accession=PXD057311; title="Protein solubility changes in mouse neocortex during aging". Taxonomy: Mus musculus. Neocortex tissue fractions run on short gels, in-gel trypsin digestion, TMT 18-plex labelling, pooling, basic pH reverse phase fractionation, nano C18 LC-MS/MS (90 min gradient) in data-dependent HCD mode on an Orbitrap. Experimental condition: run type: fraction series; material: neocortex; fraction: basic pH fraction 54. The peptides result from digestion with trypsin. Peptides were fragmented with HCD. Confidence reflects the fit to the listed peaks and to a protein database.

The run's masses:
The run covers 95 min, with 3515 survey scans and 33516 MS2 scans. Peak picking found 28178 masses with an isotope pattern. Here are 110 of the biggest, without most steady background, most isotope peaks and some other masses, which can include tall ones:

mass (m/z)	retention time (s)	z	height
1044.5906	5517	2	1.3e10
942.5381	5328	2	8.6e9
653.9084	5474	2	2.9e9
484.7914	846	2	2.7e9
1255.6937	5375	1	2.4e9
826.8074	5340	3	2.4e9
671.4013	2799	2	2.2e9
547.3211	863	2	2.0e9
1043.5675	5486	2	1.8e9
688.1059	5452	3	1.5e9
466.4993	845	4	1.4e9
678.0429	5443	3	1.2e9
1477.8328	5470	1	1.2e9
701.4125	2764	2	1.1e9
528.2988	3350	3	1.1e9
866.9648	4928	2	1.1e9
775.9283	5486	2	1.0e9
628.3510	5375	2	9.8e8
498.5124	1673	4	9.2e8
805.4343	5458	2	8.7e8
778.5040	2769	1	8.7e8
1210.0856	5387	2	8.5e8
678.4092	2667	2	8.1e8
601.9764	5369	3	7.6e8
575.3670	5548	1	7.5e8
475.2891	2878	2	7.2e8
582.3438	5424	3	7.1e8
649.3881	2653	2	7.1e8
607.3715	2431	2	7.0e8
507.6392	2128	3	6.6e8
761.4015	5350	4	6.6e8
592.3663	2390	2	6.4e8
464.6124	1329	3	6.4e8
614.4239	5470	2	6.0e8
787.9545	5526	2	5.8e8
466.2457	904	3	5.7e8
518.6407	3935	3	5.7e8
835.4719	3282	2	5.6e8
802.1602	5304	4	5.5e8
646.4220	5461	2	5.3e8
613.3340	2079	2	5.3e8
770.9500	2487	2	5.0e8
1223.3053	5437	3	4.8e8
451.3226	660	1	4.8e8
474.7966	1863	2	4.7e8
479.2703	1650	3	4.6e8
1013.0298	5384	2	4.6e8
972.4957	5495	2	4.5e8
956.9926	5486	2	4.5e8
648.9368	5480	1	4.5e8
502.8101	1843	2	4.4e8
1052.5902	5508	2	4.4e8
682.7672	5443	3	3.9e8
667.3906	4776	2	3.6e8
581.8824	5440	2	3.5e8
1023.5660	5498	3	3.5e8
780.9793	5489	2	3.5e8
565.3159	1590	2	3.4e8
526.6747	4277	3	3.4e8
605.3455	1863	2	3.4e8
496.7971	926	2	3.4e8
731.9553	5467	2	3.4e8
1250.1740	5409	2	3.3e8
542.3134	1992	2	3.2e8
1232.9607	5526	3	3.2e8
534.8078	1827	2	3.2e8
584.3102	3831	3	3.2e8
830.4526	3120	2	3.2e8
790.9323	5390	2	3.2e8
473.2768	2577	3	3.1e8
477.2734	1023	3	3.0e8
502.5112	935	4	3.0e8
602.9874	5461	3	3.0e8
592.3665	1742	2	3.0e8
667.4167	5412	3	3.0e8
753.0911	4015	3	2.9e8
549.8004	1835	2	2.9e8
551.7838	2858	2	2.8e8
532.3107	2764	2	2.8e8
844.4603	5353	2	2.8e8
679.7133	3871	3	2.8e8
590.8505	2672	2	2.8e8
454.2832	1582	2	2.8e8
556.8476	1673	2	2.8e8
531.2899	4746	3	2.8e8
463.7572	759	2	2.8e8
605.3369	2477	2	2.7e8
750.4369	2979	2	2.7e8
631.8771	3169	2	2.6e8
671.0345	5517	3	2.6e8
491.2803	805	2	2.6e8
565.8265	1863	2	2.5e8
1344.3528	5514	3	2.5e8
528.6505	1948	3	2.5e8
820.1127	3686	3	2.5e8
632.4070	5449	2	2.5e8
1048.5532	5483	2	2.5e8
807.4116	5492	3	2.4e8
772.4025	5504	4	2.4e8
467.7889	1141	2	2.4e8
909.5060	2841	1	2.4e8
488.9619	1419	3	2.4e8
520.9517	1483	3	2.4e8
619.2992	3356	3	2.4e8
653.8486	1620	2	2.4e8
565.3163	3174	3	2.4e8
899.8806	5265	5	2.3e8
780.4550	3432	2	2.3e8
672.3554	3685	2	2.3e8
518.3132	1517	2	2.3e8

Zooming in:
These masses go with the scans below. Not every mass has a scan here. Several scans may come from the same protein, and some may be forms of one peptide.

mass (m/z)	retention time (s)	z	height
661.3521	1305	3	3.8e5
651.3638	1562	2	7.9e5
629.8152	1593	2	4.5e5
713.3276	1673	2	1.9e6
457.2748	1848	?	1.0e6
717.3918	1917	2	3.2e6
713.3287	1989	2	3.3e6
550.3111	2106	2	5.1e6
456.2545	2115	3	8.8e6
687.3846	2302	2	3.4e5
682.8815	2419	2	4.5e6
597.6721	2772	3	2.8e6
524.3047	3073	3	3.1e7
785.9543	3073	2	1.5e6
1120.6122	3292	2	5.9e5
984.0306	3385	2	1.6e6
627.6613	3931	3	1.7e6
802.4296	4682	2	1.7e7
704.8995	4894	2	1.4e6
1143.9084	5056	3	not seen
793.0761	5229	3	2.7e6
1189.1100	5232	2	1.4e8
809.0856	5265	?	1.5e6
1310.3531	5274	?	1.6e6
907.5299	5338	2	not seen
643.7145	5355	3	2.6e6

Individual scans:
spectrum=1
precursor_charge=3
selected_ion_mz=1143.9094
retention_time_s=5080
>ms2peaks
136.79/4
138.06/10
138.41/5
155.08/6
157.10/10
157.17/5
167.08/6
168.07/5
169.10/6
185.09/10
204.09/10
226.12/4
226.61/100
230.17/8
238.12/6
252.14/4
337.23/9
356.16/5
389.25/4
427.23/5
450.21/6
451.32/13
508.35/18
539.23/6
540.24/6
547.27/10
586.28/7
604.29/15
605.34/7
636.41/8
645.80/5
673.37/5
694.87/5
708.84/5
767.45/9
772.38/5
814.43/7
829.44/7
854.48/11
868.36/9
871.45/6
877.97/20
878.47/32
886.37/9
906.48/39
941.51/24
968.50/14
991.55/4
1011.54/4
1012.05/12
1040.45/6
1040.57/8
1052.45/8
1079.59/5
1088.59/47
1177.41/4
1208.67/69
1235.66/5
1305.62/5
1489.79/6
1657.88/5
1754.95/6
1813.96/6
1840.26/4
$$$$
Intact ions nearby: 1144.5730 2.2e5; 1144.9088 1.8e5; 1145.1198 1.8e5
Marked peaks: 1208.67: y9 | 1088.59: y20^2+ | 906.48: y16^2+ | 878.47: y15^2+ M+1 | 941.51: y6 | 877.97: y15^2+ | 508.35: y2 | 451.32: y1 | 854.48: y5 | 547.27: int PPASGH | 157.10: a2 | 185.09: b2 | 767.45: y4 | 1040.57: y7 | 636.41: y3 | 829.44: y14^2+ | 167.08: b2-18 | 169.10: int AP | 155.08: int PG | 1489.79: y12 | 450.21: int PASGH | 1657.88: y14 | 673.37: y10^2+ | 356.16: int PSGGG | 1011.54: y18^2+ | 252.14: int PGP
Proposed peptide: (ac)-AAPSPSGGGGSGGGGGTPGPIGPPASGHPAVSSMQGK(tmtpro)
How sure: very likely
Protein: Dual specificity mitogen-activated protein kinase kinase 4 (Map2k4, P47809)

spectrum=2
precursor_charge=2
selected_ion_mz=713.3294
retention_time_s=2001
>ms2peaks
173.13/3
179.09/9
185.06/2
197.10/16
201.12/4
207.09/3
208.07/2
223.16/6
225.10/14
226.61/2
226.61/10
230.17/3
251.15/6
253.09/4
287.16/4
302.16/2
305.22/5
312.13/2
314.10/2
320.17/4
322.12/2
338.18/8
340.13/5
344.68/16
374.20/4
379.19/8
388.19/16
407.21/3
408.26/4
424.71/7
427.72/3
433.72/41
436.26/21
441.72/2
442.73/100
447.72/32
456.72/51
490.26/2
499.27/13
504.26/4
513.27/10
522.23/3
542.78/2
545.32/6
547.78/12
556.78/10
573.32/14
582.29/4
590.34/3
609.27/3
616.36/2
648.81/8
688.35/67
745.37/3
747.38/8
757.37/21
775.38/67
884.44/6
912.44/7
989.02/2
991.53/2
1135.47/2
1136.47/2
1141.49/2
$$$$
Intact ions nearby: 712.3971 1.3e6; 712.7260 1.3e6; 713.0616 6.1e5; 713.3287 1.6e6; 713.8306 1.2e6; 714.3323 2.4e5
Marked peaks: 775.38: b4 | 757.37: b4-18 | 388.19: b4^2+ | 747.38: a4 | 379.19: b4-18^2+ | 305.22: intact tag | 522.23: y4
Proposed peptide: (tmtpro)-M(ox)EGHEAM(ox)ER
How sure: likely
Protein: Transcriptional repressor p66-beta (Gatad2b, Q8VHR5), if the peptide is right

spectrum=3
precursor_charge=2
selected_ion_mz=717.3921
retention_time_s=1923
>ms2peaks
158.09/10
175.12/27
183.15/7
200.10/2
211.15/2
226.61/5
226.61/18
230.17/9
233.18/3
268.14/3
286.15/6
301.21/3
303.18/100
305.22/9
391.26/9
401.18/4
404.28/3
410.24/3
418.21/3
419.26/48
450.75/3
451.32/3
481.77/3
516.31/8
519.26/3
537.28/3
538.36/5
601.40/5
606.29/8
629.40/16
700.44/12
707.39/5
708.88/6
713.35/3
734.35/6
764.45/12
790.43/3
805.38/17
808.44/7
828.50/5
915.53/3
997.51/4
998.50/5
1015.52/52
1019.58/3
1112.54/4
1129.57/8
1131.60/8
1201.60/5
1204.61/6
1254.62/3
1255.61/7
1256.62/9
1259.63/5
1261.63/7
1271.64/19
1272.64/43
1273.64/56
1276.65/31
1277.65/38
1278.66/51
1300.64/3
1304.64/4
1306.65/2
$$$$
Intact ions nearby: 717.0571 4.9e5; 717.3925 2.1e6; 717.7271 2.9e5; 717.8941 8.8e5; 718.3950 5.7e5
Marked peaks: 303.18: y3 | 1015.52: y10 | 419.26: b1 | 175.12: y1 | 805.38: y8 | 629.40: b3 | 700.44: b4 | 158.09: y1-17 | 305.22: intact tag | 391.26: a1 | 1131.60: b8 | 606.29: y6 | 516.31: b2 | 183.15: int PI-28 | 708.88: precursor-17^2+ | 734.35: y7 | 286.15: y3-17 | 828.50: b5 | 601.40: a3 | 998.50: y10-17 | 997.51: y10-18 | 401.18: y4-17 | 410.24: int PIAQ | 418.21: y4 | 519.26: y5 | 915.53: b6 | 211.15: int PI | 200.10: int AQ
Proposed peptide: (tmtpro)-NPIAQSTDGAR
How sure: near certain
Protein: F-box/SPRY domain-containing protein 1 (Fbxo45, Q8K3B1)
Further peaks fit a co-eluting peptide: (tmtpro)-VSSETHQGPGTPESK(tmtpro), 3+, precursor 717.06. Ions: 451.32: y1 | 538.36: y2 | 707.39: b4 | 764.45: y4 | 808.44: b5 | 1019.58: y7

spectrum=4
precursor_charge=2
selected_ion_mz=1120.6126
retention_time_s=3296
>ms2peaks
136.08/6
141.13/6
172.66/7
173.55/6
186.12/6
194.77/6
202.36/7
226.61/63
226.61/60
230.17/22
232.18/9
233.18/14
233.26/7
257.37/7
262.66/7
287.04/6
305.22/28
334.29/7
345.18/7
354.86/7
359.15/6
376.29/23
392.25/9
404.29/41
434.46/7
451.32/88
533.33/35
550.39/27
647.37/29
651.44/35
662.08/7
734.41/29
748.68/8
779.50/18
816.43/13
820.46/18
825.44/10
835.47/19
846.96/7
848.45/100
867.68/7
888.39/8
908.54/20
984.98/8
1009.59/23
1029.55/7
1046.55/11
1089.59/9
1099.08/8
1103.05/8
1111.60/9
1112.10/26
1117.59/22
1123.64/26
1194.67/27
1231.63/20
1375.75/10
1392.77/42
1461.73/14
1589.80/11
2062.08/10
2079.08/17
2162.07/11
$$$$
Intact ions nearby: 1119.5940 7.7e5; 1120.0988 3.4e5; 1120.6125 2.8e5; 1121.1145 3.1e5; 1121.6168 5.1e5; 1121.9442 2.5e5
Marked peaks: 848.45: b5 | 451.32: y1 | 1392.77: y10 | 404.29: b1 | 533.33: b2 | 651.44: y3 | 647.37: b3 | 734.41: b4 | 305.22: intact tag | 550.39: y2 | 1194.67: y8 | 1112.10: precursor-17^2+ | 1123.64: y7 | 376.29: a1 | 1009.59: y6 | 1117.59: b8 | 1231.63: b9 | 908.54: y5 | 820.46: a5 | 779.50: y4 | 1461.73: b11 | 1046.55: b7 | 1375.75: y10-17 | 1089.59: a8
Proposed peptide: (tmtpro)-VENSNPTANTEQTVK(tmtpro)
How sure: near certain
Protein: Leucine-rich repeat-containing protein 7 (Lrrc7, Q80TE7)

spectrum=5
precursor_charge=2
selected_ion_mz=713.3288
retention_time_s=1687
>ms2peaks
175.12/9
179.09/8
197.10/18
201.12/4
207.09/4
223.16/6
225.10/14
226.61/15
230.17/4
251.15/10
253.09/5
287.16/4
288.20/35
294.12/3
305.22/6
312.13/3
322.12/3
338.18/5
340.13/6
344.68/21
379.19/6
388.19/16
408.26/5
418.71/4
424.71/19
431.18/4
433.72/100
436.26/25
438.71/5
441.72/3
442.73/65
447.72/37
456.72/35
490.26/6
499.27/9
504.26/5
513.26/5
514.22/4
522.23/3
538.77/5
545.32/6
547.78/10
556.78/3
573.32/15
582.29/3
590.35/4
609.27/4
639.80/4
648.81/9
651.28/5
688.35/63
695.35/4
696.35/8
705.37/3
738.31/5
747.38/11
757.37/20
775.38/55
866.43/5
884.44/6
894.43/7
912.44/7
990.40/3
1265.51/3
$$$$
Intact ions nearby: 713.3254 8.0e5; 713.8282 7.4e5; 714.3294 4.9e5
Marked peaks: 775.38: b4 | 757.37: b4-18 | 388.19: b4^2+ | 747.38: a4 | 175.12: y1 | 379.19: b4-18^2+ | 305.22: intact tag | 651.28: y5 | 522.23: y4
Proposed peptide: (tmtpro)-M(ox)EGHEAM(ox)ER
How sure: likely
Next best: (tmtpro)-MEGH(ox)EAM(ox)ER, long shot
Positional isomers that this scan does not fully resolve.
Protein: Transcriptional repressor p66-beta (Gatad2b, Q8VHR5)

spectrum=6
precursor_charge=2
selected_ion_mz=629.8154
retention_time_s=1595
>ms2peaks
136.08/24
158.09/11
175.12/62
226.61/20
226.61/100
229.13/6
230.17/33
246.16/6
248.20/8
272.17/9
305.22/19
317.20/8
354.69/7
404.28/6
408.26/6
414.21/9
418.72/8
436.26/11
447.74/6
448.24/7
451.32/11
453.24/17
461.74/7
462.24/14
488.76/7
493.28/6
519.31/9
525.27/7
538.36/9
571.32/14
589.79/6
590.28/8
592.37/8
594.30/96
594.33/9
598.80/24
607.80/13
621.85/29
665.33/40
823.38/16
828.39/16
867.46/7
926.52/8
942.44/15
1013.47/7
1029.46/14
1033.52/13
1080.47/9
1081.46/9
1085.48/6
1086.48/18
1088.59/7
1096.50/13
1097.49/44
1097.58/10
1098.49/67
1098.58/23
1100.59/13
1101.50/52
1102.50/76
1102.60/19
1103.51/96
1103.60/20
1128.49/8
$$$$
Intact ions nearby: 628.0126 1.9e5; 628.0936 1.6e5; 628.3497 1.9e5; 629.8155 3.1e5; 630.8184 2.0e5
Marked peaks: 594.30: y5 | 175.12: y1 | 665.33: b4 | 136.08: Y immonium | 305.22: intact tag | 823.38: y8 | 828.39: b5 | 942.44: b6 | 436.26: b1 | 158.09: y1-17 | 414.21: y4-17 | 317.20: y3 | 1013.47: b7 | 229.13: y2-17 | 408.26: a1 | 246.16: y2 | 493.28: b2
Proposed peptide: (tmtpro)-MGGDYNAAR
How sure: near certain
Protein: Ectonucleoside triphosphate diphosphohydrolase 4 (Entpd4, Q9DBT4)

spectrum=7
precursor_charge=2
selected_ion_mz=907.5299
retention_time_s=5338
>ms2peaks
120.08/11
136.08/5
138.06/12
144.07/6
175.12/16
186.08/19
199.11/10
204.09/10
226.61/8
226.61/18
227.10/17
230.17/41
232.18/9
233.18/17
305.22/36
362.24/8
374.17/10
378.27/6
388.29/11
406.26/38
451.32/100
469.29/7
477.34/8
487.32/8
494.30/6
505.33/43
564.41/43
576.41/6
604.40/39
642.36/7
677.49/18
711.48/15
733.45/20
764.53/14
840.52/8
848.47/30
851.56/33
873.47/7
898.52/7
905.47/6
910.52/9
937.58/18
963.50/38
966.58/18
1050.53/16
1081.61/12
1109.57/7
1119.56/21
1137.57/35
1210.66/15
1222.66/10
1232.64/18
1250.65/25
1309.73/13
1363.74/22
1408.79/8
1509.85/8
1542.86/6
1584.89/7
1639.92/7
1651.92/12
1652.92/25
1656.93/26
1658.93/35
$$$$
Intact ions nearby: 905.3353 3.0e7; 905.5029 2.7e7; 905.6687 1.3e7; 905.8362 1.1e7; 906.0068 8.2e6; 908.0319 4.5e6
Marked peaks: 451.32: y1 | 564.41: y2 | 505.33: b2 | 604.40: b3 | 406.26: b1 | 963.50: b6 | 305.22: intact tag | 1137.57: b8 | 851.56: y5 | 848.47: b5 | 1250.65: b9 | 1363.74: b10 | 1119.56: b8-18 | 733.45: b4 | 966.58: y6 | 1232.64: b9-18 | 677.49: y3 | 1050.53: b7 | 1210.66: y8 | 764.53: y4 | 1309.73: y9 | 1081.61: y7 | 1222.66: a9 | 1408.79: y10 | 477.34: a2 | 487.32: b2-18 | 1109.57: a8 | 898.52: precursor-18^2+ | 378.27: a1 | 576.41: a3
Proposed peptide: (tmtpro)-TVVEDDSSLIK(tmtpro)
How sure: near certain
Protein: 2-5A-dependent ribonuclease (Rnasel, Q05921)

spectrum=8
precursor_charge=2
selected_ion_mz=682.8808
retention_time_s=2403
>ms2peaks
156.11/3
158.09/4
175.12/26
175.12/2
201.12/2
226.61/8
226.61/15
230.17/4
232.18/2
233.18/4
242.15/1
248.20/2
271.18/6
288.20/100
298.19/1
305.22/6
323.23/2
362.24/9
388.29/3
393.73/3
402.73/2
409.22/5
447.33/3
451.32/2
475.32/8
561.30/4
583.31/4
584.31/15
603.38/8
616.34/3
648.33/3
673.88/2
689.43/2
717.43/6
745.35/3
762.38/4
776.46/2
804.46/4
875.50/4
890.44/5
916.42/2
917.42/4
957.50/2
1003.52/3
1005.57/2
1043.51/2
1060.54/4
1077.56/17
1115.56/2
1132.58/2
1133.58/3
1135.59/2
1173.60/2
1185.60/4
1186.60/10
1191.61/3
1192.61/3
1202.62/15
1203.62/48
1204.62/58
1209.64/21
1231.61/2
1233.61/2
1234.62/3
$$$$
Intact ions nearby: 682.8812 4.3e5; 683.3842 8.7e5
Marked peaks: 288.20: y2 | 175.12: y1 | 1077.56: b8 | 362.24: b1 | 603.38: b3 | 475.32: b2 | 717.43: b4 | 271.18: y2-17 | 305.22: intact tag | 890.44: y8 | 1060.54: b8-17 | 158.09: y1-17 | 762.38: y7 | 875.50: b6 | 804.46: b5 | 561.30: y5 | 1003.52: y9 | 648.33: y6 | 447.33: a2 | 745.35: y7-17 | 776.46: a5 | 673.88: precursor-18^2+ | 689.43: a4 | 242.15: int LQ
Proposed peptide: (tmtpro)-GLQNSASDLR
How sure: near certain
Protein: SRC kinase signaling inhibitor 1 (Srcin1, Q9QWI6)

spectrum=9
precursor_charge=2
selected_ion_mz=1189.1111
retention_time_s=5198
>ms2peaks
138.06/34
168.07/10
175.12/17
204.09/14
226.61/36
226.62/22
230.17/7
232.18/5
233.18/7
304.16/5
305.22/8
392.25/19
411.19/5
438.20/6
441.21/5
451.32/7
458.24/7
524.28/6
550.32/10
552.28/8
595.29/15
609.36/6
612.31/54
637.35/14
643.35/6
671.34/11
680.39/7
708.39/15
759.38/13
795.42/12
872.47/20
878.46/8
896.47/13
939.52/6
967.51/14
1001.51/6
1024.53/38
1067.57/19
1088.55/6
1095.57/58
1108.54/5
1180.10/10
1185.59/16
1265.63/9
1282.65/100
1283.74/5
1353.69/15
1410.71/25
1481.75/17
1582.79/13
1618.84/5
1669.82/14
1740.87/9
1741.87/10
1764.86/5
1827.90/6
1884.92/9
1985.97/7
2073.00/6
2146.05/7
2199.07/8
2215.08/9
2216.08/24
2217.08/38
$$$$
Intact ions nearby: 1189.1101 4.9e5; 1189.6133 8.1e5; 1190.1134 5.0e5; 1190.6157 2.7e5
Marked peaks: 1282.65: y12 | 1095.57: b10 | 612.31: y6 | 1024.53: b9 | 1410.71: y14 | 872.47: y8 | 392.25: b1 | 1067.57: a10 | 175.12: y1 | 1481.75: y15 | 1185.59: y11 | 595.29: y6-17 | 1353.69: y13 | 708.39: b5 | 1669.82: y17 | 637.35: b4 | 967.51: b8 | 1582.79: y16 | 896.47: b7 | 759.38: y7 | 795.42: b6 | 671.34: int PPSELF | 1741.87: y18 M+1 | 1180.10: precursor-18^2+ | 550.32: b3 | 1884.92: y20 | 1265.63: y12-17 | 1740.87: y18 | 305.22: intact tag | 878.46: b7-18 | 680.39: a5 | 1985.97: y21 | 458.24: y4 | 1088.55: y10 | 1827.90: y19 | 1001.51: y9 | 524.28: int PPSEL | 939.52: a8 | 438.20: int PGPGE | 609.36: a4 | 304.16: y2 | 1618.84: b15 | 441.21: y4-17 | 411.19: int PPSE
Proposed peptide: (tmtpro)-STGSASTAGAPPSELFPGPGER
How sure: near certain
Protein: SRC kinase signaling inhibitor 1 (Srcin1, Q9QWI6)

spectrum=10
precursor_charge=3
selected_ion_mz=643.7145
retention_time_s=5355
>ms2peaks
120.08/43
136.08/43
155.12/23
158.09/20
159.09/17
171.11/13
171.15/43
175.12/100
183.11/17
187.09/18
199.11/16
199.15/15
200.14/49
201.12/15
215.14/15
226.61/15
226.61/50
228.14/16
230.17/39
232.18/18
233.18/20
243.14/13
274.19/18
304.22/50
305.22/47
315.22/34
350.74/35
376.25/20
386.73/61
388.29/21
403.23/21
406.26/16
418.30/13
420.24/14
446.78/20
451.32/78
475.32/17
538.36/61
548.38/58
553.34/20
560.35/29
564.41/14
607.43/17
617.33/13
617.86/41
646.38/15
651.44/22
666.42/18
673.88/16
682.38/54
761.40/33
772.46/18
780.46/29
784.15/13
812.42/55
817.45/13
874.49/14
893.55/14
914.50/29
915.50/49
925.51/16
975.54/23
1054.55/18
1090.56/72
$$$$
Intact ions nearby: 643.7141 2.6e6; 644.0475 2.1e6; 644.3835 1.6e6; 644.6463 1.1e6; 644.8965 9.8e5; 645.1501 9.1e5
Marked peaks: 451.32: y1 | 538.36: y2 | 305.22: intact tag | 120.08: F immonium | 780.46: b4 | 651.44: y3 | 553.34: b2 | 666.42: b3 | 406.26: b1 | 893.55: b5
Proposed peptide: (tmtpro)-TFINLM(ox)THISK(tmtpro)
How sure: near certain
Protein: V-type proton ATPase subunit H (Atp6v1h, Q8BVE3)

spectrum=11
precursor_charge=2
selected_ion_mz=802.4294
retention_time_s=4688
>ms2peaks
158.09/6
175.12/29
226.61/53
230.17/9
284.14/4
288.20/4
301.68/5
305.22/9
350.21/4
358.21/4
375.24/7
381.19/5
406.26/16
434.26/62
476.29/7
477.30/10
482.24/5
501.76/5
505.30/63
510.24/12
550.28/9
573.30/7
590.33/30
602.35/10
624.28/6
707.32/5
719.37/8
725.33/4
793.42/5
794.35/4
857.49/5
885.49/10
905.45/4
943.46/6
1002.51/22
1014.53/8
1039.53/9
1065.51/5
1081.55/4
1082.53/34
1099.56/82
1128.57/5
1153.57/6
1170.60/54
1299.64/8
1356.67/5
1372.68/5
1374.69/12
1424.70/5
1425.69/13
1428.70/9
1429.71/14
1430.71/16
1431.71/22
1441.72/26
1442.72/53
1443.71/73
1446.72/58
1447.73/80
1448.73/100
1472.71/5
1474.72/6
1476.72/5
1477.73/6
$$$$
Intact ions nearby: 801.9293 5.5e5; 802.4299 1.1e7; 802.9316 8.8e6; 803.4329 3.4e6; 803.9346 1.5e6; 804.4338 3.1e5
Marked peaks: 1099.56: y9 | 505.30: b2 | 434.26: b1 | 1170.60: y10 | 1082.53: y9-17 | 590.33: y5 | 175.12: y1 | 1002.51: y8 | 406.26: a1 | 510.24: int PPWE | 477.30: a2 | 602.35: b3 | 885.49: b5 | 550.28: y9^2+ | 305.22: intact tag | 719.37: y6 | 1014.53: b6 | 573.30: y5-17 | 375.24: y3 | 476.29: y4 | 624.28: int PPWEN | 158.09: y1-17 | 1153.57: y10-17 | 1128.57: b7 | 793.42: precursor-18^2+ | 501.76: y8^2+ | 857.49: a5 | 381.19: int PPW | 905.45: y7 | 1081.55: y9-18 | 288.20: y2 | 725.33: int PPWENT | 358.21: y3-17 | 284.14: int PW
Proposed peptide: (tmtpro)-EAPPWENTSLR
How sure: near certain
Protein: Cyclin-G-associated kinase (Gak, Q99KY4)

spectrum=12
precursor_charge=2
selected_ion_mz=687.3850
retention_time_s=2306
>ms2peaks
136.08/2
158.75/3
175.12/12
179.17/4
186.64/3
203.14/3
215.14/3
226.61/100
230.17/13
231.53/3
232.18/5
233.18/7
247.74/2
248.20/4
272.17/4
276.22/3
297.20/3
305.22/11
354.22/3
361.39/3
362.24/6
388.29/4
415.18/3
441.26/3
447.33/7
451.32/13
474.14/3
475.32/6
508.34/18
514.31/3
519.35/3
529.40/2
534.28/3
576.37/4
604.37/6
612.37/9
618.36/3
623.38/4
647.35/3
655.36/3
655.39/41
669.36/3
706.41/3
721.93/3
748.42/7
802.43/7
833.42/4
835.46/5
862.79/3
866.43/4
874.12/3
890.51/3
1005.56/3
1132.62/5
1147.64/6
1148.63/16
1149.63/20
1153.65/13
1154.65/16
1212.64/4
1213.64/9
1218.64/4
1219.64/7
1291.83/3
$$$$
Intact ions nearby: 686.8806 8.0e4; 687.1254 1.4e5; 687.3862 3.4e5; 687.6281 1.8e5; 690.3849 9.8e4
Marked peaks: 655.39: precursor-64^2+ | 508.34: y2 | 451.32: y1 | 305.22: intact tag | 802.43: b5-64 | 447.33: a2 | 362.24: b1 | 475.32: b2 | 604.37: b3 | 835.46: y5-64 | 623.38: y3 | 576.37: a3 | 866.43: b5 | 706.41: y4-64
Proposed peptide: (tmtpro)-GIEM(ox)DGK(tmtpro)
How sure: very likely
Protein: Sodium/calcium exchanger 3 (Slc8a3, S4R2P9)

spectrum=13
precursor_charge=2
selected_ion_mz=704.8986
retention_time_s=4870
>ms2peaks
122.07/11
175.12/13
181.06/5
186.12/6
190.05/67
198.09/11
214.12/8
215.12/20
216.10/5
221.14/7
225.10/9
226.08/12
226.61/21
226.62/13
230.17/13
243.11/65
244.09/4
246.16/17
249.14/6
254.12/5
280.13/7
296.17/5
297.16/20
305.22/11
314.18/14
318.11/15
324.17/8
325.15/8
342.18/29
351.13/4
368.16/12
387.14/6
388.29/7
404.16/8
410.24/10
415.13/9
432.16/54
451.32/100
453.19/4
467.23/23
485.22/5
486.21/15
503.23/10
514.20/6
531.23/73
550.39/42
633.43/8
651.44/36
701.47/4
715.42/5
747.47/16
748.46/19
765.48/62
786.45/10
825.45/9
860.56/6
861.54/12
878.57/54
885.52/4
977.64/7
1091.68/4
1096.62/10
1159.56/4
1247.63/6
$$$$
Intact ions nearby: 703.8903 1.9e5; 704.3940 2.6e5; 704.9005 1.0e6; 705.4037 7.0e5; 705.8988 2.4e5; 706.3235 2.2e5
Marked peaks: 451.32: y1 | 531.23: b4 | 190.05: b1 | 243.11: int QN | 765.48: y4 | 432.16: b3 | 878.57: y5 | 550.39: y2 | 651.44: y3 | 342.18: int QNV | 467.23: b4-64 | 215.12: int QN-28 | 748.46: y4-17 | 747.47: y4-18 | 318.11: b2 | 368.16: b3-64 | 861.54: y5-17 | 198.09: int NT-18 | 305.22: intact tag | 503.23: a4 | 415.13: b3-17 | 214.12: int NV | 404.16: a3 | 633.43: y3-18 | 977.64: y6 | 186.12: int NV-28 | 514.20: b4-17 | 860.56: y5-18 | 254.12: b2-64 | 216.10: int NT | 1091.68: y7
Proposed peptide: (ac)-M(ox)QNVINTVK(tmtpro)
How sure: near certain
Protein: Ubiquitin-like-conjugating enzyme ATG3 (Atg3, Q9CPX6)

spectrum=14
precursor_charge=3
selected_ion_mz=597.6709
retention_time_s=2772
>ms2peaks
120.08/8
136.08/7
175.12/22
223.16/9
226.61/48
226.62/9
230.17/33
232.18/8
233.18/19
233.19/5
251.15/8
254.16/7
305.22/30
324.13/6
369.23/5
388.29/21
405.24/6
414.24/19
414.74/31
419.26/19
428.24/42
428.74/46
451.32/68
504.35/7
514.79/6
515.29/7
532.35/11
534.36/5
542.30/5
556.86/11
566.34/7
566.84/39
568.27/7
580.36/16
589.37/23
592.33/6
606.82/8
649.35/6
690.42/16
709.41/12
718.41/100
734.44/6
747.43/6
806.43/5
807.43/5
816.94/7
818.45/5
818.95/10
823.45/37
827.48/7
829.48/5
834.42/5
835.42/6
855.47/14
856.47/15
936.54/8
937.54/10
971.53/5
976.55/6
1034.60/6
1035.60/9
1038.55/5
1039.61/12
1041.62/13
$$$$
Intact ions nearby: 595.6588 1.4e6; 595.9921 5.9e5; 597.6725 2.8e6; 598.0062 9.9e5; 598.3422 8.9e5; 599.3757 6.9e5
Marked peaks: 718.41: b4 | 451.32: y1 | 428.24: b5^2+ | 823.45: y4 | 305.22: intact tag | 589.37: b3 | 419.26: b1 | 580.36: y2 | 690.42: a4 | 856.47: b5 M+1 | 855.47: b5 | 709.41: y3 | 532.35: b2 | 936.54: y5 | 504.35: a2 | 827.48: a5 | 324.13: int GEH | 806.43: y4-17
Proposed peptide: (tmtpro)-NIGEHINEEK(tmtpro)
How sure: near certain
Protein: 2-5A-dependent ribonuclease (Rnasel, Q05921)

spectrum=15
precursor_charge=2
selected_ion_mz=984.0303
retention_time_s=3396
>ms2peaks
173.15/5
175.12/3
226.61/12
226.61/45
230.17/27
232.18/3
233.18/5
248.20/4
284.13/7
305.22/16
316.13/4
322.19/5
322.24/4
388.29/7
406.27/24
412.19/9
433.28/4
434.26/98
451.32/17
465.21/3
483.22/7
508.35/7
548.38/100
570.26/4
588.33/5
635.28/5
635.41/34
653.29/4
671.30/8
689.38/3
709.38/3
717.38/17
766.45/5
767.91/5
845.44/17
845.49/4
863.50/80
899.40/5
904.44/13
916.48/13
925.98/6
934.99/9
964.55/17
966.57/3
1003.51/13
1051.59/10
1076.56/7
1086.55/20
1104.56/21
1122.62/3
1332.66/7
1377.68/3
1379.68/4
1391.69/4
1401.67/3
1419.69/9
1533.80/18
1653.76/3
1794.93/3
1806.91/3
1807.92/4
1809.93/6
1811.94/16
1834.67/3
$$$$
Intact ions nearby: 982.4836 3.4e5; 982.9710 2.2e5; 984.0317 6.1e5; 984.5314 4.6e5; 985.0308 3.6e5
Marked peaks: 548.38: y2 | 434.26: b1 | 863.50: y5 | 635.41: y3 | 406.27: a1 | 1104.56: b8 | 1086.55: b8-18 | 1533.80: y12 | 845.44: b5 | 451.32: y1 | 717.38: b4 | 964.55: y6 | 305.22: intact tag | 1003.51: b7 | 916.48: b6 | 1051.59: y7 | 1419.69: b11 | 412.19: int PGEQ | 284.13: int PGE | 1332.66: b10 | 1076.56: a8 | 483.22: int PGEQA | 588.33: b3 | 766.45: y4 | 570.26: int PGEQAS | 1391.69: a11 | 316.13: int PMS | 845.49: y5-18 | 1122.62: y8 | 689.38: a4 | 1401.67: b11-18
Proposed peptide: (tmtpro)-EPGEQASTPMSPK(tmtpro)
How sure: near certain
Protein: Huntingtin (Htt, P42859)

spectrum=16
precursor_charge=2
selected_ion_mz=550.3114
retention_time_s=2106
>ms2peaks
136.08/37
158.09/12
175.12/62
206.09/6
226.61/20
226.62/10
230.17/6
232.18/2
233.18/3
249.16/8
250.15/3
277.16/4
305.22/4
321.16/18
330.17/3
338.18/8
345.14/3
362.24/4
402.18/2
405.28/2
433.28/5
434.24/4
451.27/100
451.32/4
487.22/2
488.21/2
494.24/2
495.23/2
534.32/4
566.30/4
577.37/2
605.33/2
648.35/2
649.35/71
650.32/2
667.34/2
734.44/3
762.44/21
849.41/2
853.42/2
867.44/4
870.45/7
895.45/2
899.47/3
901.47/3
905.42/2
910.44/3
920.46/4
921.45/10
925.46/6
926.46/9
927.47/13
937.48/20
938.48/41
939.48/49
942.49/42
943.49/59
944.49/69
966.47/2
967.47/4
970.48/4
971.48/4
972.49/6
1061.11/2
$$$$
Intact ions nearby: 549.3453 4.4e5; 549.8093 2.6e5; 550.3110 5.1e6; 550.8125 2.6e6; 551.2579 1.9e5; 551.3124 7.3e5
Marked peaks: 451.27: y3 | 649.35: b4 | 175.12: y1 | 136.08: Y immonium | 762.44: b5 | 321.16: y2-17 | 158.09: y1-17 | 338.18: y2 | 249.16: int LY-28 | 433.28: b2 | 362.24: b1 | 277.16: int LY | 566.30: y4 | 534.32: b3 | 434.24: y3-17 | 305.22: intact tag | 330.17: int TDL | 734.44: a5 | 667.34: y5 | 650.32: y5-17 | 405.28: a2
Proposed peptide: (tmtpro)-GATDLYR
How sure: near certain
Protein: Heparan sulfate 2-O-sulfotransferase 1 (Hs2st1, Q8R3H7)

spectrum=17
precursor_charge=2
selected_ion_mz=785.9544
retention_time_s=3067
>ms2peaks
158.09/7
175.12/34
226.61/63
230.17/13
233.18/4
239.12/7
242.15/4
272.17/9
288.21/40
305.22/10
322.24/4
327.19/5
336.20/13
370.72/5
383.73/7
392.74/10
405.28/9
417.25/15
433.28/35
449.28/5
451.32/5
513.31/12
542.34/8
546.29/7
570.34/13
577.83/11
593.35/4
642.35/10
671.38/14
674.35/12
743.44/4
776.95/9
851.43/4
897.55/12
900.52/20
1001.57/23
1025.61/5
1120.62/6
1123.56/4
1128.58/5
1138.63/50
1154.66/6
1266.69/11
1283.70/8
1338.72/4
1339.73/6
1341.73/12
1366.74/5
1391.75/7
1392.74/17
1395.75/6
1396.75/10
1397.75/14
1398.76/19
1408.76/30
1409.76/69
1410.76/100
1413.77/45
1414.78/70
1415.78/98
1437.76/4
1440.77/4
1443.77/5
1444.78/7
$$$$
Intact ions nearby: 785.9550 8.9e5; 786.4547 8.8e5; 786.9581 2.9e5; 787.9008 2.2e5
Marked peaks: 1138.63: y9 | 288.21: y2 | 433.28: b1 | 175.12: y1 | 1001.57: y8 | 900.52: y7 | 417.25: y3 | 671.38: b3 | 570.34: b2 | 897.55: b5 | 513.31: b6^2+ | 674.35: y5 | 577.83: b7^2+ | 642.35: b8^2+ | 305.22: intact tag | 776.95: precursor-18^2+ | 405.28: a1 | 542.34: a2 | 1283.70: b8 | 546.29: y4 | 158.09: y1-17 | 1154.66: b7 | 1120.62: y9-18 | 449.28: b5^2+ | 1025.61: b6
Proposed peptide: (tmtpro)-QHTLLQEELR
How sure: near certain
Protein: Rho guanine nucleotide exchange factor 2 (Arhgef2, Q60875)

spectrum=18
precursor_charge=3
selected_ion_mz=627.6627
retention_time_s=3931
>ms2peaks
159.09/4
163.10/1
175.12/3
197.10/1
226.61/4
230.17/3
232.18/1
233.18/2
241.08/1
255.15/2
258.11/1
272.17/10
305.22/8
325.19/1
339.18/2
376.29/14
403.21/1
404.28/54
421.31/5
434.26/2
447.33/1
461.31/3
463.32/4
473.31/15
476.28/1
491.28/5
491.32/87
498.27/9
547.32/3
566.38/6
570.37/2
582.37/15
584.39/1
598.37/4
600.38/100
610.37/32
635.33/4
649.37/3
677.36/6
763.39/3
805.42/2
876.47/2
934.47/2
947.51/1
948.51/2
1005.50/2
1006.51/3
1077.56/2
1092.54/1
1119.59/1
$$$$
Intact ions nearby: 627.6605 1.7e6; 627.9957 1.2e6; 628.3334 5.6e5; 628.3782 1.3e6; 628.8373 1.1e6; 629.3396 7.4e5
Marked peaks: 272.17: y2 | 498.27: y4 | 305.22: intact tag | 677.36: b3 | 491.28: b2 | 635.33: y5 | 159.09: W immonium | 175.12: y1 | 763.39: y6 | 1006.51: b6 M+1 | 649.37: a3 | 805.42: b4 | 934.47: b5 | 255.15: y2-17 | 876.47: y7 | 1005.50: b6 | 434.26: b1 | 947.51: y8
Proposed peptide: (tmtpro)-EGWQEALQHPEPR
How sure: very likely
Protein: Unconventional myosin-XVI (Myo16, Q5DU14)

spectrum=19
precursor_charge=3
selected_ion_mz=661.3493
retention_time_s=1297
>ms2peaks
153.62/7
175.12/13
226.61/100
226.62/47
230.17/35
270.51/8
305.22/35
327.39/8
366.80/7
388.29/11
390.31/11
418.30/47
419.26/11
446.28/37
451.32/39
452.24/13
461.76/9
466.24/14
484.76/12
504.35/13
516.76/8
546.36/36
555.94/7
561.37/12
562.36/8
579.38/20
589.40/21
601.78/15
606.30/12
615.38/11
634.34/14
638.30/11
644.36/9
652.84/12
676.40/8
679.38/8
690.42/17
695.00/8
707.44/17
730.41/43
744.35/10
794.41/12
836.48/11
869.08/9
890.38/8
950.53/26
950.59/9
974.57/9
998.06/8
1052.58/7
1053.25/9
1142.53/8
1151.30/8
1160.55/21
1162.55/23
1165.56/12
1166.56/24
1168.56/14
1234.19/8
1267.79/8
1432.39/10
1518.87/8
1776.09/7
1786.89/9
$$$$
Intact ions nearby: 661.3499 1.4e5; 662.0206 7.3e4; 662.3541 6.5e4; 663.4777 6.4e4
Marked peaks: 730.41: b4-64 | 451.32: y1 | 305.22: intact tag | 950.53: y5 | 579.38: y2 | 707.44: y3 | 690.42: y3-17 | 466.24: b5^2+ | 504.35: a2 | 561.37: y2-18 | 794.41: b4 | 638.30: b8^2+ | 836.48: y4 | 615.38: b3-64 | 419.26: b1 | 562.36: y2-17 | 516.76: b6^2+ | 679.38: b3
Proposed peptide: (tmtpro)-NIM(ox)DHTNEQQK(tmtpro)
How sure: near certain
Protein: Kinesin-like protein KIF3C (Kif3c, O35066)

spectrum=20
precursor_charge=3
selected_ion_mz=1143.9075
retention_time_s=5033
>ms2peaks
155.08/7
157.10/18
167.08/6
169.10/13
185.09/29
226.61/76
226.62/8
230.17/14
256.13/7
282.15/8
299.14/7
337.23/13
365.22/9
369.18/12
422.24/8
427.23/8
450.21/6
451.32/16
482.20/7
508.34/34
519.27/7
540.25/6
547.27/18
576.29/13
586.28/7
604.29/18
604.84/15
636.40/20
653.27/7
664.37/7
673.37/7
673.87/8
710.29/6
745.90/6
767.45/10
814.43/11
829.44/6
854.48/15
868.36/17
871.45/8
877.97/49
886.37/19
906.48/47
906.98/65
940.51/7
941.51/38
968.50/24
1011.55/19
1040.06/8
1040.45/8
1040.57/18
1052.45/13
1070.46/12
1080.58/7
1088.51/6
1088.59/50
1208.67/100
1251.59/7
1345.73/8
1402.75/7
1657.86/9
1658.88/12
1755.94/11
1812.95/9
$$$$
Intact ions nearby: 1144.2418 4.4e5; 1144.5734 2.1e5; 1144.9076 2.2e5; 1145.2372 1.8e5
Same precursor as scan 1. The peaks in common include that scan's y6, y9, y10^2+, y14^2+, y15^2+, y16^2+, y18^2+ and y20^2+.
Marked peaks: 1208.67: y9 | 906.98: y16^2+ M+1 | 1088.59: y20^2+ | 877.97: y15^2+ | 906.48: y16^2+ | 941.51: y6 | 508.34: y2 | 185.09: b2 | 636.40: y3 | 1011.55: y18^2+ | 1040.57: y19^2+ M+1 | 547.27: int PPASGH | 157.10: a2 | 451.32: y1 | 854.48: y5 | 604.84: y9^2+ | 169.10: int AP | 369.18: b4 | 767.45: y4 | 365.22: int PGPI | 422.24: int PGPIG | 1345.73: y10 | 282.15: b3 | 1040.06: y19^2+ | 673.87: y10^2+ M+1 | 256.13: int APS | 155.08: int PG | 299.14: int PSGG | 664.37: y10-18^2+ | 1402.75: y11 | 673.37: y10^2+ | 167.08: b2-18 | 829.44: y14^2+ | 450.21: int PASGH
Proposed peptide: (ac)-AAPSPSGGGGSGGGGGTPGPIGPPASGHPAVSSMQGK(tmtpro)
How sure: near certain
Protein: Dual specificity mitogen-activated protein kinase kinase 4 (Map2k4, P47809)

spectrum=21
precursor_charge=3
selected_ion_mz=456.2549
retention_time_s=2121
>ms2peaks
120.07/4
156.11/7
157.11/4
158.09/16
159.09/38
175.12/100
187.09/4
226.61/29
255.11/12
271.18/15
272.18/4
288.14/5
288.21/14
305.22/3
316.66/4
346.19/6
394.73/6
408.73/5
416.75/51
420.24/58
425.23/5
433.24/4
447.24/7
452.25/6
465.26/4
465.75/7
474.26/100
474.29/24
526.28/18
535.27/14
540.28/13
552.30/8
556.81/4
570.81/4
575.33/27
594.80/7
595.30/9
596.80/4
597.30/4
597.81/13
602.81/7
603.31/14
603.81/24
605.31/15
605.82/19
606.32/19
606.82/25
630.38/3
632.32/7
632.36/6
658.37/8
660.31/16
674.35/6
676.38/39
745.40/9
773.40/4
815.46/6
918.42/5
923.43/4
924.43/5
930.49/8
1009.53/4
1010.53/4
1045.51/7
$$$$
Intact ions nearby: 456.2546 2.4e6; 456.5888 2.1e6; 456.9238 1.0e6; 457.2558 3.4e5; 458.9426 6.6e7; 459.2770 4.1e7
Marked peaks: 175.12: y1 | 474.26: y7^2+ | 420.24: b1 | 416.75: y6^2+ | 676.38: y5 | 159.09: W immonium | 575.33: y4 | 474.29: y3 | 158.09: y1-17 | 271.18: y2-17 | 535.27: b2 | 288.21: y2 | 540.28: b6^2+ | 658.37: y5-18 | 930.49: y7-17 | 465.75: y7-17^2+ | 447.24: b5^2+ | 674.35: b3-17 | 815.46: y6-17 | 346.19: b3^2+ | 288.14: int TW | 465.26: y7-18^2+ | 157.11: y1-18 | 305.22: intact tag
Proposed peptide: (tmtpro)-DDRTTWIR
How sure: near certain
Protein: Rho guanine nucleotide exchange factor 2 (Arhgef2, Q60875)

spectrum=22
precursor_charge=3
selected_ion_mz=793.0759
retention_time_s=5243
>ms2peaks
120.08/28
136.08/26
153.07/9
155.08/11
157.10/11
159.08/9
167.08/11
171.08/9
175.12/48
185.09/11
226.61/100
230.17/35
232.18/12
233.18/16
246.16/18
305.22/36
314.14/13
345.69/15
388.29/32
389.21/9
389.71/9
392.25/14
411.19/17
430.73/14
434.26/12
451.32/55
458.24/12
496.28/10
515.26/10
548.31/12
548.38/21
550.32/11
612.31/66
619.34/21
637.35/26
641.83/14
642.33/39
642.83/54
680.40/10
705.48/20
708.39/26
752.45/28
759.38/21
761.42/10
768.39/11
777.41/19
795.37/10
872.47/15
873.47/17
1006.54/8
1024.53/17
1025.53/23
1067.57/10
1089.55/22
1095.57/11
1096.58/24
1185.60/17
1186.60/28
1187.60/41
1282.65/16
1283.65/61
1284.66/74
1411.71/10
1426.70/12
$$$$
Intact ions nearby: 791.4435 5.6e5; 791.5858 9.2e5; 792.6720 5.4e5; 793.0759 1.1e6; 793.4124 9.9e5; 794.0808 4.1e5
Same neutral mass as scan 9, at another charge. Shared peaks include that scan's b10, y1, y4, y6, y7, y8, y11 and y12.
Marked peaks: 612.31: y6 | 175.12: y1 | 305.22: intact tag | 120.08: F immonium | 708.39: b5 | 637.35: b4 | 759.38: y7 | 619.34: b4-18 | 777.41: b6-18 | 1024.53: b9 | 411.19: int PPSE | 1185.60: y11 | 1282.65: y12 | 872.47: y8 | 641.83: y12^2+ | 392.25: b1 | 314.14: int PSE | 458.24: y4 | 1095.57: b10 | 550.32: b3 | 515.26: y5 | 680.40: a5 | 1067.57: a10
Proposed peptide: (tmtpro)-STGSASTAGAPPSELFPGPGER
How sure: near certain
Protein: SRC kinase signaling inhibitor 1 (Srcin1, Q9QWI6)

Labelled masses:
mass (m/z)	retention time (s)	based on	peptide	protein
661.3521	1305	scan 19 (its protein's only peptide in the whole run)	(tmtpro)-NIM(ox)DHTNEQQK(tmtpro)	Kif3c (rests on one peptide)
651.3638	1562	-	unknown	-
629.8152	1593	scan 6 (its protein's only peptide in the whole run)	(tmtpro)-MGGDYNAAR	Entpd4 (rests on one peptide)
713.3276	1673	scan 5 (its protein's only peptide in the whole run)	(tmtpro)-M(ox)EGHEAM(ox)ER (site uncertain)	Gatad2b (rests on one peptide)
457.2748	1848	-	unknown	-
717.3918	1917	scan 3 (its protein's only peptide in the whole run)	(tmtpro)-NPIAQSTDGAR	Fbxo45 (rests on one peptide)
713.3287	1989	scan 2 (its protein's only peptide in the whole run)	(tmtpro)-M(ox)EGHEAM(ox)ER (uncertain)	Gatad2b, if the peptide is right (rests on one peptide)
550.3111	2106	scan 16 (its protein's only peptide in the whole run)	(tmtpro)-GATDLYR	Hs2st1 (rests on one peptide)
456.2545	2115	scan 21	(tmtpro)-DDRTTWIR	Arhgef2
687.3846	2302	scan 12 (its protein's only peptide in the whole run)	(tmtpro)-GIEM(ox)DGK(tmtpro)	Slc8a3 (rests on one peptide)
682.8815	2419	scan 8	(tmtpro)-GLQNSASDLR	Srcin1
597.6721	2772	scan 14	(tmtpro)-NIGEHINEEK(tmtpro)	Rnasel
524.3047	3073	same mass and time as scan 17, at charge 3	(tmtpro)-QHTLLQEELR	Arhgef2
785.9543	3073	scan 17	(tmtpro)-QHTLLQEELR	Arhgef2
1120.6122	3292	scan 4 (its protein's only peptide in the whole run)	(tmtpro)-VENSNPTANTEQTVK(tmtpro)	Lrrc7 (rests on one peptide)
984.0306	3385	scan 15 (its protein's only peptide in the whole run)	(tmtpro)-EPGEQASTPMSPK(tmtpro)	Htt (rests on one peptide)
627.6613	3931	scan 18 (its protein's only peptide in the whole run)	(tmtpro)-EGWQEALQHPEPR	Myo16 (rests on one peptide)
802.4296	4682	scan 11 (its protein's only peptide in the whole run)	(tmtpro)-EAPPWENTSLR	Gak (rests on one peptide)
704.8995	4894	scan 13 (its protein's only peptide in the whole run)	(ac)-M(ox)QNVINTVK(tmtpro)	Atg3 (rests on one peptide)
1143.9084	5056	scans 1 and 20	(ac)-AAPSPSGGGGSGGGGGTPGPIGPPASGHPAVSSMQGK(tmtpro)	Map2k4
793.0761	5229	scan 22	(tmtpro)-STGSASTAGAPPSELFPGPGER	Srcin1
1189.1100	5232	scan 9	(tmtpro)-STGSASTAGAPPSELFPGPGER	Srcin1
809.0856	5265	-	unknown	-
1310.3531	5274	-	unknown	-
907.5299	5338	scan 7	(tmtpro)-TVVEDDSSLIK(tmtpro)	Rnasel
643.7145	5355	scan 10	(tmtpro)-TFINLM(ox)THISK(tmtpro)	Atp6v1h

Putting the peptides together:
- Scans 7 and 14: 2 peptides of 2-5A-dependent ribonuclease (Rnasel, Q05921). These scans cover residues 21-31 and 667-676 of its 735 residues.
- Scans 8, 9 and 22: 2 peptides of SRC kinase signaling inhibitor 1 (Srcin1, Q9QWI6). These scans cover residues 595-616 and 723-732 of its 1250 residues.
- Scans 17 and 21: 2 peptides of Rho guanine nucleotide exchange factor 2 (Arhgef2, Q60875). These scans cover residues 558-565 and 809-818 of its 985 residues.